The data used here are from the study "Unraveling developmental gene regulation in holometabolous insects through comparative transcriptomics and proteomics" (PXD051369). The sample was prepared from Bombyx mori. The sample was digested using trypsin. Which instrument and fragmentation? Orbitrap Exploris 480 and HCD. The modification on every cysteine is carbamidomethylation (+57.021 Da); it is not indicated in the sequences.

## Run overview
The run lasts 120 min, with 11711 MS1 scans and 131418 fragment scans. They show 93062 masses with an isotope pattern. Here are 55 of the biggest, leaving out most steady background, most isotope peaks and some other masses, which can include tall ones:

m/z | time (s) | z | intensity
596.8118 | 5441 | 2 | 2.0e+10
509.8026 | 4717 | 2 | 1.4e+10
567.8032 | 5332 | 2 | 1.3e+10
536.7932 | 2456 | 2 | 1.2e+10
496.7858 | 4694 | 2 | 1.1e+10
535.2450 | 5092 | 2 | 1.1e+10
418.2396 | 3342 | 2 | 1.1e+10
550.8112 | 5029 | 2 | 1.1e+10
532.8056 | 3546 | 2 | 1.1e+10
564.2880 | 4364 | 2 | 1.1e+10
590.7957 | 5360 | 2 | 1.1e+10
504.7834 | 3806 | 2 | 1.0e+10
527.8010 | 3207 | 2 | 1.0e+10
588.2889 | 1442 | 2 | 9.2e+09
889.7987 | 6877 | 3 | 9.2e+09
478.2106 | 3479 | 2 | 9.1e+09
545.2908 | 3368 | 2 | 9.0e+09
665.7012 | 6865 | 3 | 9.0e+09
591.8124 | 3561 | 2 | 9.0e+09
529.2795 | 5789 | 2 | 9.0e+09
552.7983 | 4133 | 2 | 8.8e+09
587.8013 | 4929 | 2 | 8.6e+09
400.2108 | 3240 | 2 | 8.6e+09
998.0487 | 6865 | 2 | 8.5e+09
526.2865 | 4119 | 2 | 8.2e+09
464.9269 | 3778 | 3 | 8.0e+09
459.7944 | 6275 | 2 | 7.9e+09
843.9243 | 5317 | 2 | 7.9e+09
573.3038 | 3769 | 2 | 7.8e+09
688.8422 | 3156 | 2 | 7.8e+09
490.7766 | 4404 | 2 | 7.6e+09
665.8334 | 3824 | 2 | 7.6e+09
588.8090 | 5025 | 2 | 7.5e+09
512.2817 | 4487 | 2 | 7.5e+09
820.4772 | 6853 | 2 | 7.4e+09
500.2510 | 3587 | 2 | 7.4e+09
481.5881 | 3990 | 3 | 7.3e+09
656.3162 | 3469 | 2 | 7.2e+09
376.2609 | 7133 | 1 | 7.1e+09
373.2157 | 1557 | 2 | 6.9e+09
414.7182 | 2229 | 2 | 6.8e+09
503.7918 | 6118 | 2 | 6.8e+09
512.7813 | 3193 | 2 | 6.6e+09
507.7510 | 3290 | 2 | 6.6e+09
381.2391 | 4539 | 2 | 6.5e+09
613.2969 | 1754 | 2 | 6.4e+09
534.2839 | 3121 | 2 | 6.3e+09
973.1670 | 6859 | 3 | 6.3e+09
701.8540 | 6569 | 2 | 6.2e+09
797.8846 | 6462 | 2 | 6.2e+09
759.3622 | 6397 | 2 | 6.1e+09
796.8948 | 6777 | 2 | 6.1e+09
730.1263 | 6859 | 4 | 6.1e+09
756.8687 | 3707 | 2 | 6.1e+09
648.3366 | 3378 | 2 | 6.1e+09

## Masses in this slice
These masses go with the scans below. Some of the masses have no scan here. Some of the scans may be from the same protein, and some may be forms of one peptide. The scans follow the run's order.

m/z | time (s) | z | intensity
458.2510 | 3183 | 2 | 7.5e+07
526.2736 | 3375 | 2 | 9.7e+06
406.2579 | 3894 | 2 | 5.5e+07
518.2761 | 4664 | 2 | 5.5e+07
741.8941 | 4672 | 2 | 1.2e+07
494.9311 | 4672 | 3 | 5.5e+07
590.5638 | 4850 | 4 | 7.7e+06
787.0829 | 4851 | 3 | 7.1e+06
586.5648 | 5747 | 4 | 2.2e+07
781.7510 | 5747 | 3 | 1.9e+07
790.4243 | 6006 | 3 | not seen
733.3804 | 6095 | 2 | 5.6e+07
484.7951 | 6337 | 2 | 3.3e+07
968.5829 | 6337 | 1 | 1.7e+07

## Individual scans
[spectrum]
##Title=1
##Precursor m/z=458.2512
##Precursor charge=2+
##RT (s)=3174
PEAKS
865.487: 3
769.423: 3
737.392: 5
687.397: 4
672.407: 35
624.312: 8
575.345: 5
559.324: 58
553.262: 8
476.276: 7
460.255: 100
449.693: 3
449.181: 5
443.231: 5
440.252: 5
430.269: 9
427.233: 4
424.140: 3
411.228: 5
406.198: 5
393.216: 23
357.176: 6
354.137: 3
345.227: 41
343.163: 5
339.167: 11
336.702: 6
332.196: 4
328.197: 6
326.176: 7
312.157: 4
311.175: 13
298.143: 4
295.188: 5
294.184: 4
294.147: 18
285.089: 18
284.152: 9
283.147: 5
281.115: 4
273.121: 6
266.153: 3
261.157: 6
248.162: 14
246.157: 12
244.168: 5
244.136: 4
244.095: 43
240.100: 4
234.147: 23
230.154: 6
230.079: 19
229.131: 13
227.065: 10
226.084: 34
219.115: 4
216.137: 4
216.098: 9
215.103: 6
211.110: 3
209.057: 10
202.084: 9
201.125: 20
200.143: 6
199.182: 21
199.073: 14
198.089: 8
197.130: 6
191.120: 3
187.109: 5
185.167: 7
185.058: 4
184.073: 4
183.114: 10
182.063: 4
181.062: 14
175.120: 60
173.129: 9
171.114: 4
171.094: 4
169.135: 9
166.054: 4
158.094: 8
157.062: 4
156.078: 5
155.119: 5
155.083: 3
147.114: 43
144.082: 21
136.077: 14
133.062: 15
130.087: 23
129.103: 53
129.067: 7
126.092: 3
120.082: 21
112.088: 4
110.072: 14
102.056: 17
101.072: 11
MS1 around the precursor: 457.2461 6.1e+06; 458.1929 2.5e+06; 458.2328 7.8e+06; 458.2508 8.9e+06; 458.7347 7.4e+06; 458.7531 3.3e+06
ID: ENLVDVAR (prob. 0.99)
From: Chaperonin subunit 6a zeta (692796, Q2F6C3)
Labelled peaks: 460.255 = y4+, 175.120 = y1+, 559.324 = y5+, 244.095 = b2+, 345.227 = y3+, 672.407 = y6+, 226.084 = b2-H2O+, 102.056 = a1+, 229.131 = y2-NH3+, 246.157 = y2+, 339.167 = b3-H2O+, 227.065 = b2-NH3+, 216.098 = a2+, 553.262 = b5-H2O+, 158.094 = y1-NH3+, 215.103 = int(VD), 357.176 = b3+, 328.197 = y3-NH3+, 187.109 = int(VD-CO), 443.231 = y4-NH3+, 171.114 = int(VA), 112.088 = imm R-NH3, 769.423 = y7-NH3+

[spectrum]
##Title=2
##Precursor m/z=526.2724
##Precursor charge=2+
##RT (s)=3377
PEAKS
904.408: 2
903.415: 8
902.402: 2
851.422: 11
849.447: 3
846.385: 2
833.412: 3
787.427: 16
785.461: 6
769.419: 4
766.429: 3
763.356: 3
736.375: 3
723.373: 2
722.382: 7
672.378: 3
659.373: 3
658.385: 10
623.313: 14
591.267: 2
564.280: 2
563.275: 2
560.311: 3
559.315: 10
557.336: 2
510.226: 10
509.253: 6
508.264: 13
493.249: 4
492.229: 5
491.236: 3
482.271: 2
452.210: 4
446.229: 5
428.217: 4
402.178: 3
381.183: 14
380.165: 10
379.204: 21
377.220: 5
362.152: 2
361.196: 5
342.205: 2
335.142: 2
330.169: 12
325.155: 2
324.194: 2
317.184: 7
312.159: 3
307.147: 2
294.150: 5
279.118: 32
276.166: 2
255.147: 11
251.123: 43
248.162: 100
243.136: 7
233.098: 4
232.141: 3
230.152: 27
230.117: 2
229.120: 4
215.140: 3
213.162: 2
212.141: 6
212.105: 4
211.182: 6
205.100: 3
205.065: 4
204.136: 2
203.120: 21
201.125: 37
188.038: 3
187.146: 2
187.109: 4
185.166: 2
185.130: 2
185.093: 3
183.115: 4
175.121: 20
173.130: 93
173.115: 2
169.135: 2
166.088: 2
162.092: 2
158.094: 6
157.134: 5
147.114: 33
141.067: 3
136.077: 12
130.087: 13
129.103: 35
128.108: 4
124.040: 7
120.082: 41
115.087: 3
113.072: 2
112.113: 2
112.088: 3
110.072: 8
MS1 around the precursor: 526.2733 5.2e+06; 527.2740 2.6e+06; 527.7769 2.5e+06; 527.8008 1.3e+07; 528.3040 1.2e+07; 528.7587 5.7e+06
ID: SLEVLESM[+15.9949]K (prob. 0.99)
From: Chaperonin subunit 6a zeta (692796, Q2F6C3)
Labelled peaks: 173.130 = a2+, 201.125 = b2+, 129.103 = y1-H2O+, 147.114 = y1+, 230.152 = y2-CH4SO+, 787.427 = y7-CH4SO+, 381.183 = y3+, 623.313 = y5+, 130.087 = y1-NH3+, 330.169 = b3+, 851.422 = y7+, 510.226 = y4+, 658.385 = y6-CH4SO+, 559.315 = y5-CH4SO+, 722.382 = y6+, 317.184 = y3-CH4SO+, 446.229 = y4-CH4SO+, 294.150 = y2+, 183.115 = b2-H2O+, 833.412 = y7-H2O+, 312.159 = y5++, 324.194 = int(LEV-H2O), 342.205 = int(LEV)

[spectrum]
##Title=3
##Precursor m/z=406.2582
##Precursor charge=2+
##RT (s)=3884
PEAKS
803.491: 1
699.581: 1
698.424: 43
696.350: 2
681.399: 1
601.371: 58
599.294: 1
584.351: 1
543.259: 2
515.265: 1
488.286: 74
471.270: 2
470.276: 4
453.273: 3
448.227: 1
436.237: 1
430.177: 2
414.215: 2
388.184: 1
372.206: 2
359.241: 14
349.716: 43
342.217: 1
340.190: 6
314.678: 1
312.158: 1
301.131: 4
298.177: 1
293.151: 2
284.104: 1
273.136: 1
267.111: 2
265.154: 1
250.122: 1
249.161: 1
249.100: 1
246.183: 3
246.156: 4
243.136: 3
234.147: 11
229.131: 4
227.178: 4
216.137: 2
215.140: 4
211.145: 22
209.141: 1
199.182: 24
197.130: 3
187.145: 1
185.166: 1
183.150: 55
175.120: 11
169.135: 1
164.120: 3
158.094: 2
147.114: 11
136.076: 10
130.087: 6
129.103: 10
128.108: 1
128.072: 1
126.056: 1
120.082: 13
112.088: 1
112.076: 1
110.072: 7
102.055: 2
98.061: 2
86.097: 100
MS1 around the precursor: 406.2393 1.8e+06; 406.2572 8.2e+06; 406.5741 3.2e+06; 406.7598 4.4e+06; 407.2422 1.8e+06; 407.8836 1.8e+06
ID: IPIEIAR (prob. 0.99)
From: Chaperonin subunit 6a zeta (692796, Q2F6C3)
Labelled peaks: 86.097 = imm L/I, 488.286 = y4+, 601.371 = y5+, 183.150 = a2+, 349.716 = y6++, 698.424 = y6+, 211.145 = b2+, 359.241 = y3+, 175.120 = y1+, 340.190 = int(PIE), 470.276 = y4-H2O+, 246.156 = y2+, 215.140 = int(IE-CO), 229.131 = y2-NH3+, 453.273 = b4+, 243.136 = int(IE), 102.055 = imm E, 158.094 = y1-NH3+, 681.399 = y6-NH3+, 342.217 = y3-NH3+, 112.088 = imm R-NH3

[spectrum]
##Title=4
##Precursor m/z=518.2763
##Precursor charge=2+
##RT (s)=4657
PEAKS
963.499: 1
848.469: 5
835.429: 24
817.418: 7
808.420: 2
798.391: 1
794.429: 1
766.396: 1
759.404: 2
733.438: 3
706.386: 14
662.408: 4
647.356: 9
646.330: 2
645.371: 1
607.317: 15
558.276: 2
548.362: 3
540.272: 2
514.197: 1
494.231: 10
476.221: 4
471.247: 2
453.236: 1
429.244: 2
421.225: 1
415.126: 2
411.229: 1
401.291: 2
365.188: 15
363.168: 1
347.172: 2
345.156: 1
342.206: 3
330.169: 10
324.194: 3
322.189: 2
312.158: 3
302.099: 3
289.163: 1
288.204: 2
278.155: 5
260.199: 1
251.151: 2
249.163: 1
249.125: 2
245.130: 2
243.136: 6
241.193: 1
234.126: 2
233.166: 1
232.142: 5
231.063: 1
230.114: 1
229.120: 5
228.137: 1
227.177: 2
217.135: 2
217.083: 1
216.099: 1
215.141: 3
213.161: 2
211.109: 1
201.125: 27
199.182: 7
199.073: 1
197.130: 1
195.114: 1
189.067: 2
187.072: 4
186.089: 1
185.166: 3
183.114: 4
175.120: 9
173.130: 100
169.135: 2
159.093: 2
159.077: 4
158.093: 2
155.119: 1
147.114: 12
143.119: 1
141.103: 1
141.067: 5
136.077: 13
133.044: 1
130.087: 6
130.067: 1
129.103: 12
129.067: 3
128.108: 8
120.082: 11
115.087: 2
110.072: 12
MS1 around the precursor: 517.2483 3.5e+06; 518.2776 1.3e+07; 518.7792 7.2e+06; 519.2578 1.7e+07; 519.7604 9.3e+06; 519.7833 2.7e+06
Relative to scan 2, the neutral mass is about 15.99 Da lighter. Recurring here: scan 2's b2+, b3+ and y1+. Moved by the same mass: scan 2's y2+ to 278.155, y3+ to 365.188, y4+ to 494.231, y5+ to 607.317, y6+ to 706.386.
ID: SLEVLESMK (prob. 0.99)
From: Chaperonin subunit 6a zeta (692796, Q2F6C3)
Labelled peaks: 173.130 = a2+, 201.125 = b2+, 835.429 = y7+, 607.317 = y5+, 365.188 = y3+, 706.386 = y6+, 147.114 = y1+, 129.103 = y1-H2O+, 494.231 = y4+, 330.169 = b3+, 817.418 = y7-H2O+, 130.087 = y1-NH3+, 243.136 = int(LE), 278.155 = y2+, 229.120 = int(EV), 476.221 = y4-H2O+, 183.114 = b2-H2O+, 185.166 = int(VL-CO), 342.206 = int(LEV), 312.158 = b3-H2O+, 215.141 = int(LE-CO), 324.194 = int(LEV-H2O), 213.161 = int(VL), 471.247 = int(EVLE), 199.073 = int(ES-H2O), 411.229 = b4-H2O+, 217.083 = int(ES), 211.109 = int(EV-H2O)

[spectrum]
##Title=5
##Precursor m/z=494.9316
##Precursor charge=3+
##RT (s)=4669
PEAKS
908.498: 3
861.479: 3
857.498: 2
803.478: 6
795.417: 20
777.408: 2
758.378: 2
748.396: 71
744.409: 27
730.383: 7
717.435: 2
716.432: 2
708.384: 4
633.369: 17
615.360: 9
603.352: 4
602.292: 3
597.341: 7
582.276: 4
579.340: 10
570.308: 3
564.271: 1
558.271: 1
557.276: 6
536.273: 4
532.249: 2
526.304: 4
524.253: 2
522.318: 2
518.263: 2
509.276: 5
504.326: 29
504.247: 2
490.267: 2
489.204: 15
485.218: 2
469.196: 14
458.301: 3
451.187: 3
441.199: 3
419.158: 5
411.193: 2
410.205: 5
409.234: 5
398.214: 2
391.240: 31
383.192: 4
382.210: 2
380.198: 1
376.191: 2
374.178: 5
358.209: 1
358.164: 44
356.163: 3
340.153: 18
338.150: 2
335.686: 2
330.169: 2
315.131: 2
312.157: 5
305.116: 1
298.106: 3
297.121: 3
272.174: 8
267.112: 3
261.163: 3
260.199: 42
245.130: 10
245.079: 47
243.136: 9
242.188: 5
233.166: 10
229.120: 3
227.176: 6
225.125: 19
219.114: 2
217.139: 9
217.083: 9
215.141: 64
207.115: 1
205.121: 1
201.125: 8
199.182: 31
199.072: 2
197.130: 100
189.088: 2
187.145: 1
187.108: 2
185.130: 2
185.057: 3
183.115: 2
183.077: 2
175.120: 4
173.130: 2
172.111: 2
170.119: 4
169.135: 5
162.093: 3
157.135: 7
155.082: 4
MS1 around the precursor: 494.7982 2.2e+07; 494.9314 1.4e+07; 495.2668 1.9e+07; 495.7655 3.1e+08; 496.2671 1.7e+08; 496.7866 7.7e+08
ID: QADIFISEGLHPR (prob. 0.90)
From: Chaperonin subunit 6a zeta (692796, Q2F6C3)
Labelled peaks: 795.417 = y7+, 579.340 = y5+, 272.174 = y2+, 557.276 = b5-H2O+, 409.234 = y3+, 410.205 = b4-H2O+, 708.384 = y6+, 175.120 = y1+, 908.498 = y8+, 298.106 = b3-NH3+, 297.121 = b3-H2O+, 172.111 = a2+, 315.131 = b3+, 758.378 = b7-NH3+, 522.318 = y4+, 777.408 = y7-H2O+, 411.193 = b4-NH3+, 398.214 = y7++, 183.077 = b2-NH3+, 205.121 = y3++
Probable second peptide in the scan: EIDELMLK [z=2] - 243.136 = b2+, 260.199 = y2+, 358.164 = b3+, 391.240 = y3+, 504.326 = y4+, 633.369 = y5+, 748.396 = y6+, 861.479 = y7+

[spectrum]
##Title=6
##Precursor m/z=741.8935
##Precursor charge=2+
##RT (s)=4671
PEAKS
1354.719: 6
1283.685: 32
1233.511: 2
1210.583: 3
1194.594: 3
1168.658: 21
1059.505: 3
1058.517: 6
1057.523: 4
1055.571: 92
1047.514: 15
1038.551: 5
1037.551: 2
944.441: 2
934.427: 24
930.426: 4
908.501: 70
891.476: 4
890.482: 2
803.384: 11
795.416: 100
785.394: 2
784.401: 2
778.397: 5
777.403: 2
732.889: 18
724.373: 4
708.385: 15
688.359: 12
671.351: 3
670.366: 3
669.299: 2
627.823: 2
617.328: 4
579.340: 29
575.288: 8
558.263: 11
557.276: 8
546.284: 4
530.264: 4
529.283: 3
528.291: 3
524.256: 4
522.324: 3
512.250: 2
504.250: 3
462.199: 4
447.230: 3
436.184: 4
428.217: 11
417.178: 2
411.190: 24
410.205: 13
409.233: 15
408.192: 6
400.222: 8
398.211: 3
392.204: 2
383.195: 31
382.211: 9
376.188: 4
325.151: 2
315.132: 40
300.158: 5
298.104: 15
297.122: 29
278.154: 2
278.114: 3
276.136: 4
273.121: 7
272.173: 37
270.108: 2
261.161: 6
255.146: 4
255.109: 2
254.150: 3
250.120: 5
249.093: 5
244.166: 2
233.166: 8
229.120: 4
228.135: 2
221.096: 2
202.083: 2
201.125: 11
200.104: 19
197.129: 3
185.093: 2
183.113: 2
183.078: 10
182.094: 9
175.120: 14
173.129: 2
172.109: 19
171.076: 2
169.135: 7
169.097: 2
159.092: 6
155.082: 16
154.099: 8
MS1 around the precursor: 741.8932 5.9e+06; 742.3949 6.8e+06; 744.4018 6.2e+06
The same neutral mass as scan 5, at another charge and at about the same time. Recurring here: that scan's y1+, y2+, y3+, y5+, y6+, y7+, y7++ and y8+.
ID: QADIFISEGLHPR (prob. 0.99)
From: Chaperonin subunit 6a zeta (692796, Q2F6C3)
Labelled peaks: 795.416 = y7+, 1055.571 = y9+, 908.501 = y8+, 315.132 = b3+, 272.173 = y2+, 1283.685 = y11+, 297.122 = b3-H2O+, 579.340 = y5+, 411.190 = b4-NH3+, 1168.658 = y10+, 172.109 = a2+, 200.104 = b2+, 732.889 = parent-H2O++, 298.104 = b3-NH3+, 409.233 = y3+, 708.385 = y6+, 175.120 = y1+, 410.205 = b4-H2O+, 428.217 = b4+, 558.263 = b5-NH3+, 201.125 = int(IS), 183.078 = b2-NH3+, 182.094 = b2-H2O+, 400.222 = a4+, 575.288 = b5+, 233.166 = int(IF-CO), 557.276 = b5-H2O+, 261.161 = int(IF), 1354.719 = y12+, 1038.551 = y9-NH3+, 300.158 = int(ADI), 778.397 = y7-NH3+, 1057.523 = b10-NH3+, 255.146 = y2-NH3+, 891.476 = y8-NH3+, 229.120 = int(DI), 376.188 = int(DIF), 670.366 = b6-H2O+, 447.230 = int(ADIF), 671.351 = b6-NH3+, 528.291 = y9++, 398.211 = y7++, 1194.594 = b11-NH3+, 777.403 = y7-H2O+, 392.204 = y3-NH3+, 1037.551 = y9-H2O+, 890.482 = y8-H2O+, 173.129 = int(IS-CO), 183.113 = int(IS-H2O), 944.441 = b9-NH3+

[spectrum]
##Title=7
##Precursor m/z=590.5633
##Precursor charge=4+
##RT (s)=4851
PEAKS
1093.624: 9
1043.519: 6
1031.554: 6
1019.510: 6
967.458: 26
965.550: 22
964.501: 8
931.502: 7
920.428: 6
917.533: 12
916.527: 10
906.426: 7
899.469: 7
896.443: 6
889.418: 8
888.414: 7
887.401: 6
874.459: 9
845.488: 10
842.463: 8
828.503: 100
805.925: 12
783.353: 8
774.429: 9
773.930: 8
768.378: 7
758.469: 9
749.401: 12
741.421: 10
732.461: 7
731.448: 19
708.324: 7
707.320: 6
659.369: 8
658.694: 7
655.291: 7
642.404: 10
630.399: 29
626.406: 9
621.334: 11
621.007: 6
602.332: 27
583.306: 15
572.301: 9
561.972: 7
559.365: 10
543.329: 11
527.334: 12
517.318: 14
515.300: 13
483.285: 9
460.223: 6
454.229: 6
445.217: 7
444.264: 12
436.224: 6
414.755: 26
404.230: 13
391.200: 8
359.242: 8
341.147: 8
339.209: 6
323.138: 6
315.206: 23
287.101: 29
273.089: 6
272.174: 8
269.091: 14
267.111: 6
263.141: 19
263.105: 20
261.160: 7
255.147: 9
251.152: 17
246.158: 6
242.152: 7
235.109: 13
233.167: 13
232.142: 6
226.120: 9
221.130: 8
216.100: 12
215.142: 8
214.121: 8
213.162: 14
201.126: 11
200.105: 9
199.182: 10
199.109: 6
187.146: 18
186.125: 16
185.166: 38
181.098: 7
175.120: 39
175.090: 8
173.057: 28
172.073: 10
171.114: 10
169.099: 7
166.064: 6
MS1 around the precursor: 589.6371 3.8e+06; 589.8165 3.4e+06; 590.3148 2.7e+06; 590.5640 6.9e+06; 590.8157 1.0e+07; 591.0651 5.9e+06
ID: DGNVLLHEM[+15.9949]QIQHPTASLIAR (prob. 0.99)
From: Chaperonin subunit 6a zeta (692796, Q2F6C3)
Labelled peaks: 828.503 = y8+, 175.120 = y1+, 287.101 = b3+, 630.399 = y6+, 173.057 = b2+, 414.755 = y8++, 965.550 = y9+, 731.448 = y7+, 583.306 = y15+++, 269.091 = b3-H2O+, 749.401 = b7+, 805.925 = y14++, 559.365 = y5+, 874.459 = y15++, 774.429 = y14-CH4SO++ isotope, 1093.624 = y10+, 483.285 = y9++, 359.242 = y3+, 773.930 = y14-CH4SO++, 659.369 = y12-NH3++, 842.463 = y15-CH4SO++, 658.694 = y17+++, 621.007 = y16+++, 246.158 = y2+

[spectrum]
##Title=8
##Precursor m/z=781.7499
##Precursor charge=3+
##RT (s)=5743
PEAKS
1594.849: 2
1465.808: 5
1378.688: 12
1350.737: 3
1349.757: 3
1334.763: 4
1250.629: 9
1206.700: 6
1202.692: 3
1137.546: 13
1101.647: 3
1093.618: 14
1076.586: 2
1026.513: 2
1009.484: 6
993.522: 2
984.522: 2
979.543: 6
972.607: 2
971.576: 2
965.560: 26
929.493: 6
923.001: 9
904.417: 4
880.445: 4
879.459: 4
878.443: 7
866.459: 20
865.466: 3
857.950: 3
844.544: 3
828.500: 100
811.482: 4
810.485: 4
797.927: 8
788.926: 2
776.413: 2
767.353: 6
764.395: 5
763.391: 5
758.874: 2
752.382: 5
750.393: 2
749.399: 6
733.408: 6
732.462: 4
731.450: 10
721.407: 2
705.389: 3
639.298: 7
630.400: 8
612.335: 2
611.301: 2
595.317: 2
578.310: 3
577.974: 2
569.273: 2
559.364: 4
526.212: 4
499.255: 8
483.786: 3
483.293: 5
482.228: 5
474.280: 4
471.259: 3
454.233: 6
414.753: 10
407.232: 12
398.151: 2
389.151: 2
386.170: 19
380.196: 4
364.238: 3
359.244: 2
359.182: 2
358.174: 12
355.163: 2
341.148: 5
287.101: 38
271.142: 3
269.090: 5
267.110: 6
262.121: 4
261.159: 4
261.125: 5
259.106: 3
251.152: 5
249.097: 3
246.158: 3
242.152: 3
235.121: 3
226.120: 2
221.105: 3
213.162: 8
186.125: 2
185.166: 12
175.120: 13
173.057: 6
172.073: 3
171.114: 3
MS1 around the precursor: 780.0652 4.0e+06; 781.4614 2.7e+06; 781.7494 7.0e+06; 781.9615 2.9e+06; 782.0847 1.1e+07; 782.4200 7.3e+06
Against scan 7, this peptide measures about 16.00 Da lighter. Shared peaks include scan 7's y3+, y5+, y6+, y7+, y8+, y8++, y9+ and y10+. Moved by the same mass, divided by the ion's charge: scan 7's y14++ to 797.927, y15++ to 866.459.
ID: DGNVLLHEMQIQHPTASLIAR (prob. 0.99)
From: Chaperonin subunit 6a zeta (692796, Q2F6C3)
Labelled peaks: 828.500 = y8+, 287.101 = b3+, 965.560 = y9+, 866.459 = y15++, 386.170 = b4+, 1093.618 = y10+, 175.120 = y1+, 1137.546 = b10+, 185.166 = int(VL-CO), 1378.688 = b12+, 358.174 = a4+, 731.450 = y7+, 414.753 = y8++, 1250.629 = b11+, 923.001 = y16++, 213.162 = int(VL), 797.927 = y14++, 499.255 = b5+, 630.400 = y6+, 878.443 = b8+, 267.110 = int(HE), 1009.484 = b9+, 1206.700 = y11+, 979.543 = y17++, 749.399 = b7+, 173.057 = b2+, 733.408 = y13++, 482.228 = b5-NH3+, 251.152 = int(LH), 1465.808 = y13+, 269.090 = b3-H2O+, 526.212 = int(HEMQ), 380.196 = int(LHE), 474.280 = y9-H2O++, 559.364 = y5+, 1334.763 = y12+, 810.485 = y8-H2O+, 235.121 = int(HP), 172.073 = int(GN), 471.259 = a5+, 364.238 = int(LLH), 259.106 = a3+, 271.142 = int(GNV), 246.158 = y2+, 242.152 = int(QI), 857.950 = y15-NH3++, 1076.586 = y10-NH3+, 389.151 = int(EMQ), 788.926 = y14-H2O++, 612.335 = b6+, 1594.849 = y14+, 595.317 = b6-NH3+, 569.273 = b10++, 359.244 = y3+, 398.151 = int(HEM), 721.407 = a7+

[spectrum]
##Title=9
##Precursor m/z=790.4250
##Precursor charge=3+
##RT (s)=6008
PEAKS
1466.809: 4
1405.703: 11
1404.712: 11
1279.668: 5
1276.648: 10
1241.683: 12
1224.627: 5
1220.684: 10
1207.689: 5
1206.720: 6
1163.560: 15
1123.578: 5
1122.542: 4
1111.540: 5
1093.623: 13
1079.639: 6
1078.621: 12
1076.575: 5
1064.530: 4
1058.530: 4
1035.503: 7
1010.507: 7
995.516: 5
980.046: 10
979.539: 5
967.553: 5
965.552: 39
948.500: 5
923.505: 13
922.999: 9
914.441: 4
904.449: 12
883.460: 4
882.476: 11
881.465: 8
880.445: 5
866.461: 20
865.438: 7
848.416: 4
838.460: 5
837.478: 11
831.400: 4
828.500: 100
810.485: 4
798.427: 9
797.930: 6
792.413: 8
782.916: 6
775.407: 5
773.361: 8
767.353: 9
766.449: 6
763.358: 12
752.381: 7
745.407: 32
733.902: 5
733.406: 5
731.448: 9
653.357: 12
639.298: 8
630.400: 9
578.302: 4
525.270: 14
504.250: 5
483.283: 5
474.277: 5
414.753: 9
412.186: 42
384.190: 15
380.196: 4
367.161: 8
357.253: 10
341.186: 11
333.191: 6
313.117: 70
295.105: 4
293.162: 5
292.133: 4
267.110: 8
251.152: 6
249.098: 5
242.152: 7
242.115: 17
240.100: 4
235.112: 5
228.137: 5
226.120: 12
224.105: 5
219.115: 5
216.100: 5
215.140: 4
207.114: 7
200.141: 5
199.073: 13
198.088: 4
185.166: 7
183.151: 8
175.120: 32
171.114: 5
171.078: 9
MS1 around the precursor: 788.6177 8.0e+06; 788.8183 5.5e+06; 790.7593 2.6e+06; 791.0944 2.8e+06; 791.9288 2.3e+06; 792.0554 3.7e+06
Against scan 8, the neutral mass is about 26.03 Da heavier. Shared peaks include scan 8's y9+, y10+, y11+, y13++, y14++, y15++, y16++ and y17++. Shifted by that mass: scan 8's b4+ to 412.186, b5+ to 525.270, b7+ to 775.407, b8+ to 904.449, b9+ to 1035.503.
ID: [+26.0157]-DGNVLLHEMQIQHPTASLIAR (prob. 0.85)
From: Chaperonin subunit 6a zeta (692796, Q2F6C3)
Labelled peaks: 828.500 = y8+, 313.117 = b3+, 412.186 = b4+, 965.552 = y9+, 175.120 = y1+, 866.461 = y15++, 384.190 = a4+, 1163.560 = b10+, 525.270 = b5+, 199.073 = b2+, 923.505 = y16++ isotope, 1093.623 = y10+, 904.449 = b8+, 1404.712 = b12+, 980.046 = y17++ isotope, 1276.648 = b11+, 922.999 = y16++, 731.448 = y7+, 171.078 = a2+, 414.753 = y8++, 798.427 = y14++ isotope, 630.400 = y6+, 267.110 = int(HE), 1035.503 = b9+, 242.152 = int(QI), 1206.720 = y11+, 797.930 = y14++, 251.152 = int(LH), 474.277 = y9-H2O++, 483.283 = y9++, 733.902 = y13++ isotope, 979.539 = y17++, 775.407 = b7+, 733.406 = y13++, 380.196 = int(LHE), 295.105 = b3-H2O+, 810.485 = y8-H2O+

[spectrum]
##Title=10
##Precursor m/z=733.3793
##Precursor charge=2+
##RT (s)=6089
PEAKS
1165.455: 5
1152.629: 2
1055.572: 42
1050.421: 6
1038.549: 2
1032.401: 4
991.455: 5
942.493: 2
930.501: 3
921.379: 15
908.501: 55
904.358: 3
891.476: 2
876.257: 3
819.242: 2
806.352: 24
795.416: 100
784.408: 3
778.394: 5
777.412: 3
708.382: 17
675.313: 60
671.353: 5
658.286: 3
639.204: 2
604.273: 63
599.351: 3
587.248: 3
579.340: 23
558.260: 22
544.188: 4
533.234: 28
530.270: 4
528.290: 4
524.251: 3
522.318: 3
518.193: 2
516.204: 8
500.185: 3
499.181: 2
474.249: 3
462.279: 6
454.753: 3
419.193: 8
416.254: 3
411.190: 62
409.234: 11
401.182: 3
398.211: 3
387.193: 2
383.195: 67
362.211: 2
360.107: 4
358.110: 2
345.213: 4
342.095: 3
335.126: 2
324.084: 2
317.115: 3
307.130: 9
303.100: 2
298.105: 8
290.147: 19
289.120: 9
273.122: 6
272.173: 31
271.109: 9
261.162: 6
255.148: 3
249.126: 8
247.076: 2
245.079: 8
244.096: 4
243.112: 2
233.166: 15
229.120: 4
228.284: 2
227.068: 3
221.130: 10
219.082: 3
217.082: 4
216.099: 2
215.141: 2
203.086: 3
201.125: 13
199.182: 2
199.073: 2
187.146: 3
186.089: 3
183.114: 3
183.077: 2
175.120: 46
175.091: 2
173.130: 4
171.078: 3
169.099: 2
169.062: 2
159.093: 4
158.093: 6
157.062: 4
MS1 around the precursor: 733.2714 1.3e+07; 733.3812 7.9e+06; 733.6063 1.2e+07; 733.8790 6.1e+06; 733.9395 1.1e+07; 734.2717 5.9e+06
Relative to scan 6, this peptide measures about 17.03 Da lighter. Shared peaks include that scan's y3+, y5+, y6+, y7+, y7++, y8+, y9+ and y9++. Moved by the same mass: that scan's b2+ to 183.077, b3+ to 298.105, b4+ to 411.190, b5+ to 558.260.
ID: [-17.0265]-QADIFISEGLHPR (prob. 0.99)
From: Chaperonin subunit 6a zeta (692796, Q2F6C3)
Labelled peaks: 795.416 = y7+, 383.195 = a4+, 411.190 = b4+, 908.501 = y8+, 175.120 = y1+, 1055.572 = y9+, 272.173 = y2+, 579.340 = y5+, 558.260 = b5+, 708.382 = y6+, 233.166 = int(IF-CO), 201.125 = int(IS), 409.234 = y3+, 298.105 = b3+, 261.162 = int(IF), 158.093 = y1-NH3+, 778.394 = y7-NH3+, 217.082 = int(SE), 528.290 = y9++, 173.130 = int(IS-CO), 229.120 = int(DI), 522.318 = y4+, 398.211 = y7++, 255.148 = y2-NH3+, 777.412 = y7-H2O+, 454.753 = y8++, 183.114 = int(IS-H2O), 183.077 = b2+, 891.476 = y8-NH3+, 1038.549 = y9-NH3+, 199.073 = int(SE-H2O), 387.193 = int(ISEG)

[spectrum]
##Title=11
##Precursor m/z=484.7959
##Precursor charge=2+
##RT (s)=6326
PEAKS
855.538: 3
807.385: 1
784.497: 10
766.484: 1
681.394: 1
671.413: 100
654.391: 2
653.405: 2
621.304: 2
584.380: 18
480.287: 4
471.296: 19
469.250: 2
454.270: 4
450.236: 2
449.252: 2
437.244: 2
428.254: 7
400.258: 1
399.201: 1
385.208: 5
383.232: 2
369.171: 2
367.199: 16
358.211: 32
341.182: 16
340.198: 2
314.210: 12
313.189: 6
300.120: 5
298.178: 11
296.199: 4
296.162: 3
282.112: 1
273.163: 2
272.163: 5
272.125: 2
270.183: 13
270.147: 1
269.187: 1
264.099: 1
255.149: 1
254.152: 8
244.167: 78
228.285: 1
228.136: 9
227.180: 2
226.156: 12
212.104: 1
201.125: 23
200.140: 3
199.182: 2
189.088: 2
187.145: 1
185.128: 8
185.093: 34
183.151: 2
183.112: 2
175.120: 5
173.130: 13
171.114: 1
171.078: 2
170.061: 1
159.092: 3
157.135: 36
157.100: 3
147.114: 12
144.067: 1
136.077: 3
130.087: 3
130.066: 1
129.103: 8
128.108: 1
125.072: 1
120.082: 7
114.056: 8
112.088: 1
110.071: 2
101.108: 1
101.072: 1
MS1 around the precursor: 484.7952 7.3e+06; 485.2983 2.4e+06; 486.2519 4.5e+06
ID: [+42.0106]-AAISLLNPK (prob. 0.99)
From: Chaperonin subunit 6a zeta (692796, Q2F6C3)
Labelled peaks: 671.413 = y6+, 244.167 = y2+, 157.135 = int(AI-CO), 185.093 = b2+, 358.211 = y3+, 201.125 = int(IS), 471.296 = y4+, 584.380 = y5+, 367.199 = b4-H2O+, 341.182 = y3-NH3+, 173.130 = int(IS-CO), 270.183 = a3+, 226.156 = y2-H2O+, 147.114 = y1+, 314.210 = int(ISL), 298.178 = b3+, 784.497 = y7+, 228.136 = int(LN), 185.128 = int(AI), 129.103 = y1-H2O+, 114.056 = b1+, 254.152 = int(AIS-H2O), 428.254 = int(SLLN), 272.163 = int(AIS), 385.208 = b4+, 480.287 = b5-H2O+, 454.270 = y4-NH3+, 296.199 = int(ISL-H2O), 130.087 = y1-NH3+, 855.538 = y8+, 200.140 = int(LN-CO), 157.100 = a2+, 183.112 = int(IS-H2O), 653.405 = y6-H2O+, 654.391 = y6-NH3+, 340.198 = y3-H2O+, 212.104 = int(NP), 101.108 = imm K, 766.484 = y7-H2O+

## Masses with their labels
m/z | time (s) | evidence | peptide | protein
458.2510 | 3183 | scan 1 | ENLVDVAR | Chaperonin subunit 6a zeta (Q2F6C3)
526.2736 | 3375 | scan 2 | SLEVLESM[+15.9949]K | Chaperonin subunit 6a zeta (Q2F6C3)
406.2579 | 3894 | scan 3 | IPIEIAR | Chaperonin subunit 6a zeta (Q2F6C3)
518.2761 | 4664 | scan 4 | SLEVLESMK | Chaperonin subunit 6a zeta (Q2F6C3)
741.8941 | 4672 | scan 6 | QADIFISEGLHPR | Chaperonin subunit 6a zeta (Q2F6C3)
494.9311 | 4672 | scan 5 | QADIFISEGLHPR | Chaperonin subunit 6a zeta (Q2F6C3)
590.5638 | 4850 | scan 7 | DGNVLLHEM[+15.9949]QIQHPTASLIAR | Chaperonin subunit 6a zeta (Q2F6C3)
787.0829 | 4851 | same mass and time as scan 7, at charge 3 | DGNVLLHEM[+15.9949]QIQHPTASLIAR | Chaperonin subunit 6a zeta (Q2F6C3)
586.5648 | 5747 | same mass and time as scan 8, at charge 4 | DGNVLLHEMQIQHPTASLIAR | Chaperonin subunit 6a zeta (Q2F6C3)
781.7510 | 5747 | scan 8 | DGNVLLHEMQIQHPTASLIAR | Chaperonin subunit 6a zeta (Q2F6C3)
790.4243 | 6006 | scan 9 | [+26.0157]-DGNVLLHEMQIQHPTASLIAR | Chaperonin subunit 6a zeta (Q2F6C3)
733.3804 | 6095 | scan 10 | [-17.0265]-QADIFISEGLHPR | Chaperonin subunit 6a zeta (Q2F6C3)
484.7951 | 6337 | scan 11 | [+42.0106]-AAISLLNPK | Chaperonin subunit 6a zeta (Q2F6C3)
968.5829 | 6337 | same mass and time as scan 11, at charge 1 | [+42.0106]-AAISLLNPK | Chaperonin subunit 6a zeta (Q2F6C3)

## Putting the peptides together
- Scans 1, 2, 3, 4, 5, 6, 7, 8, 9, 10 and 11: 6 peptides of Chaperonin subunit 6a zeta (692796, Q2F6C3). These scans cover residues 2-10, 59-79, 105-117 and 130-153 of its 531 residues.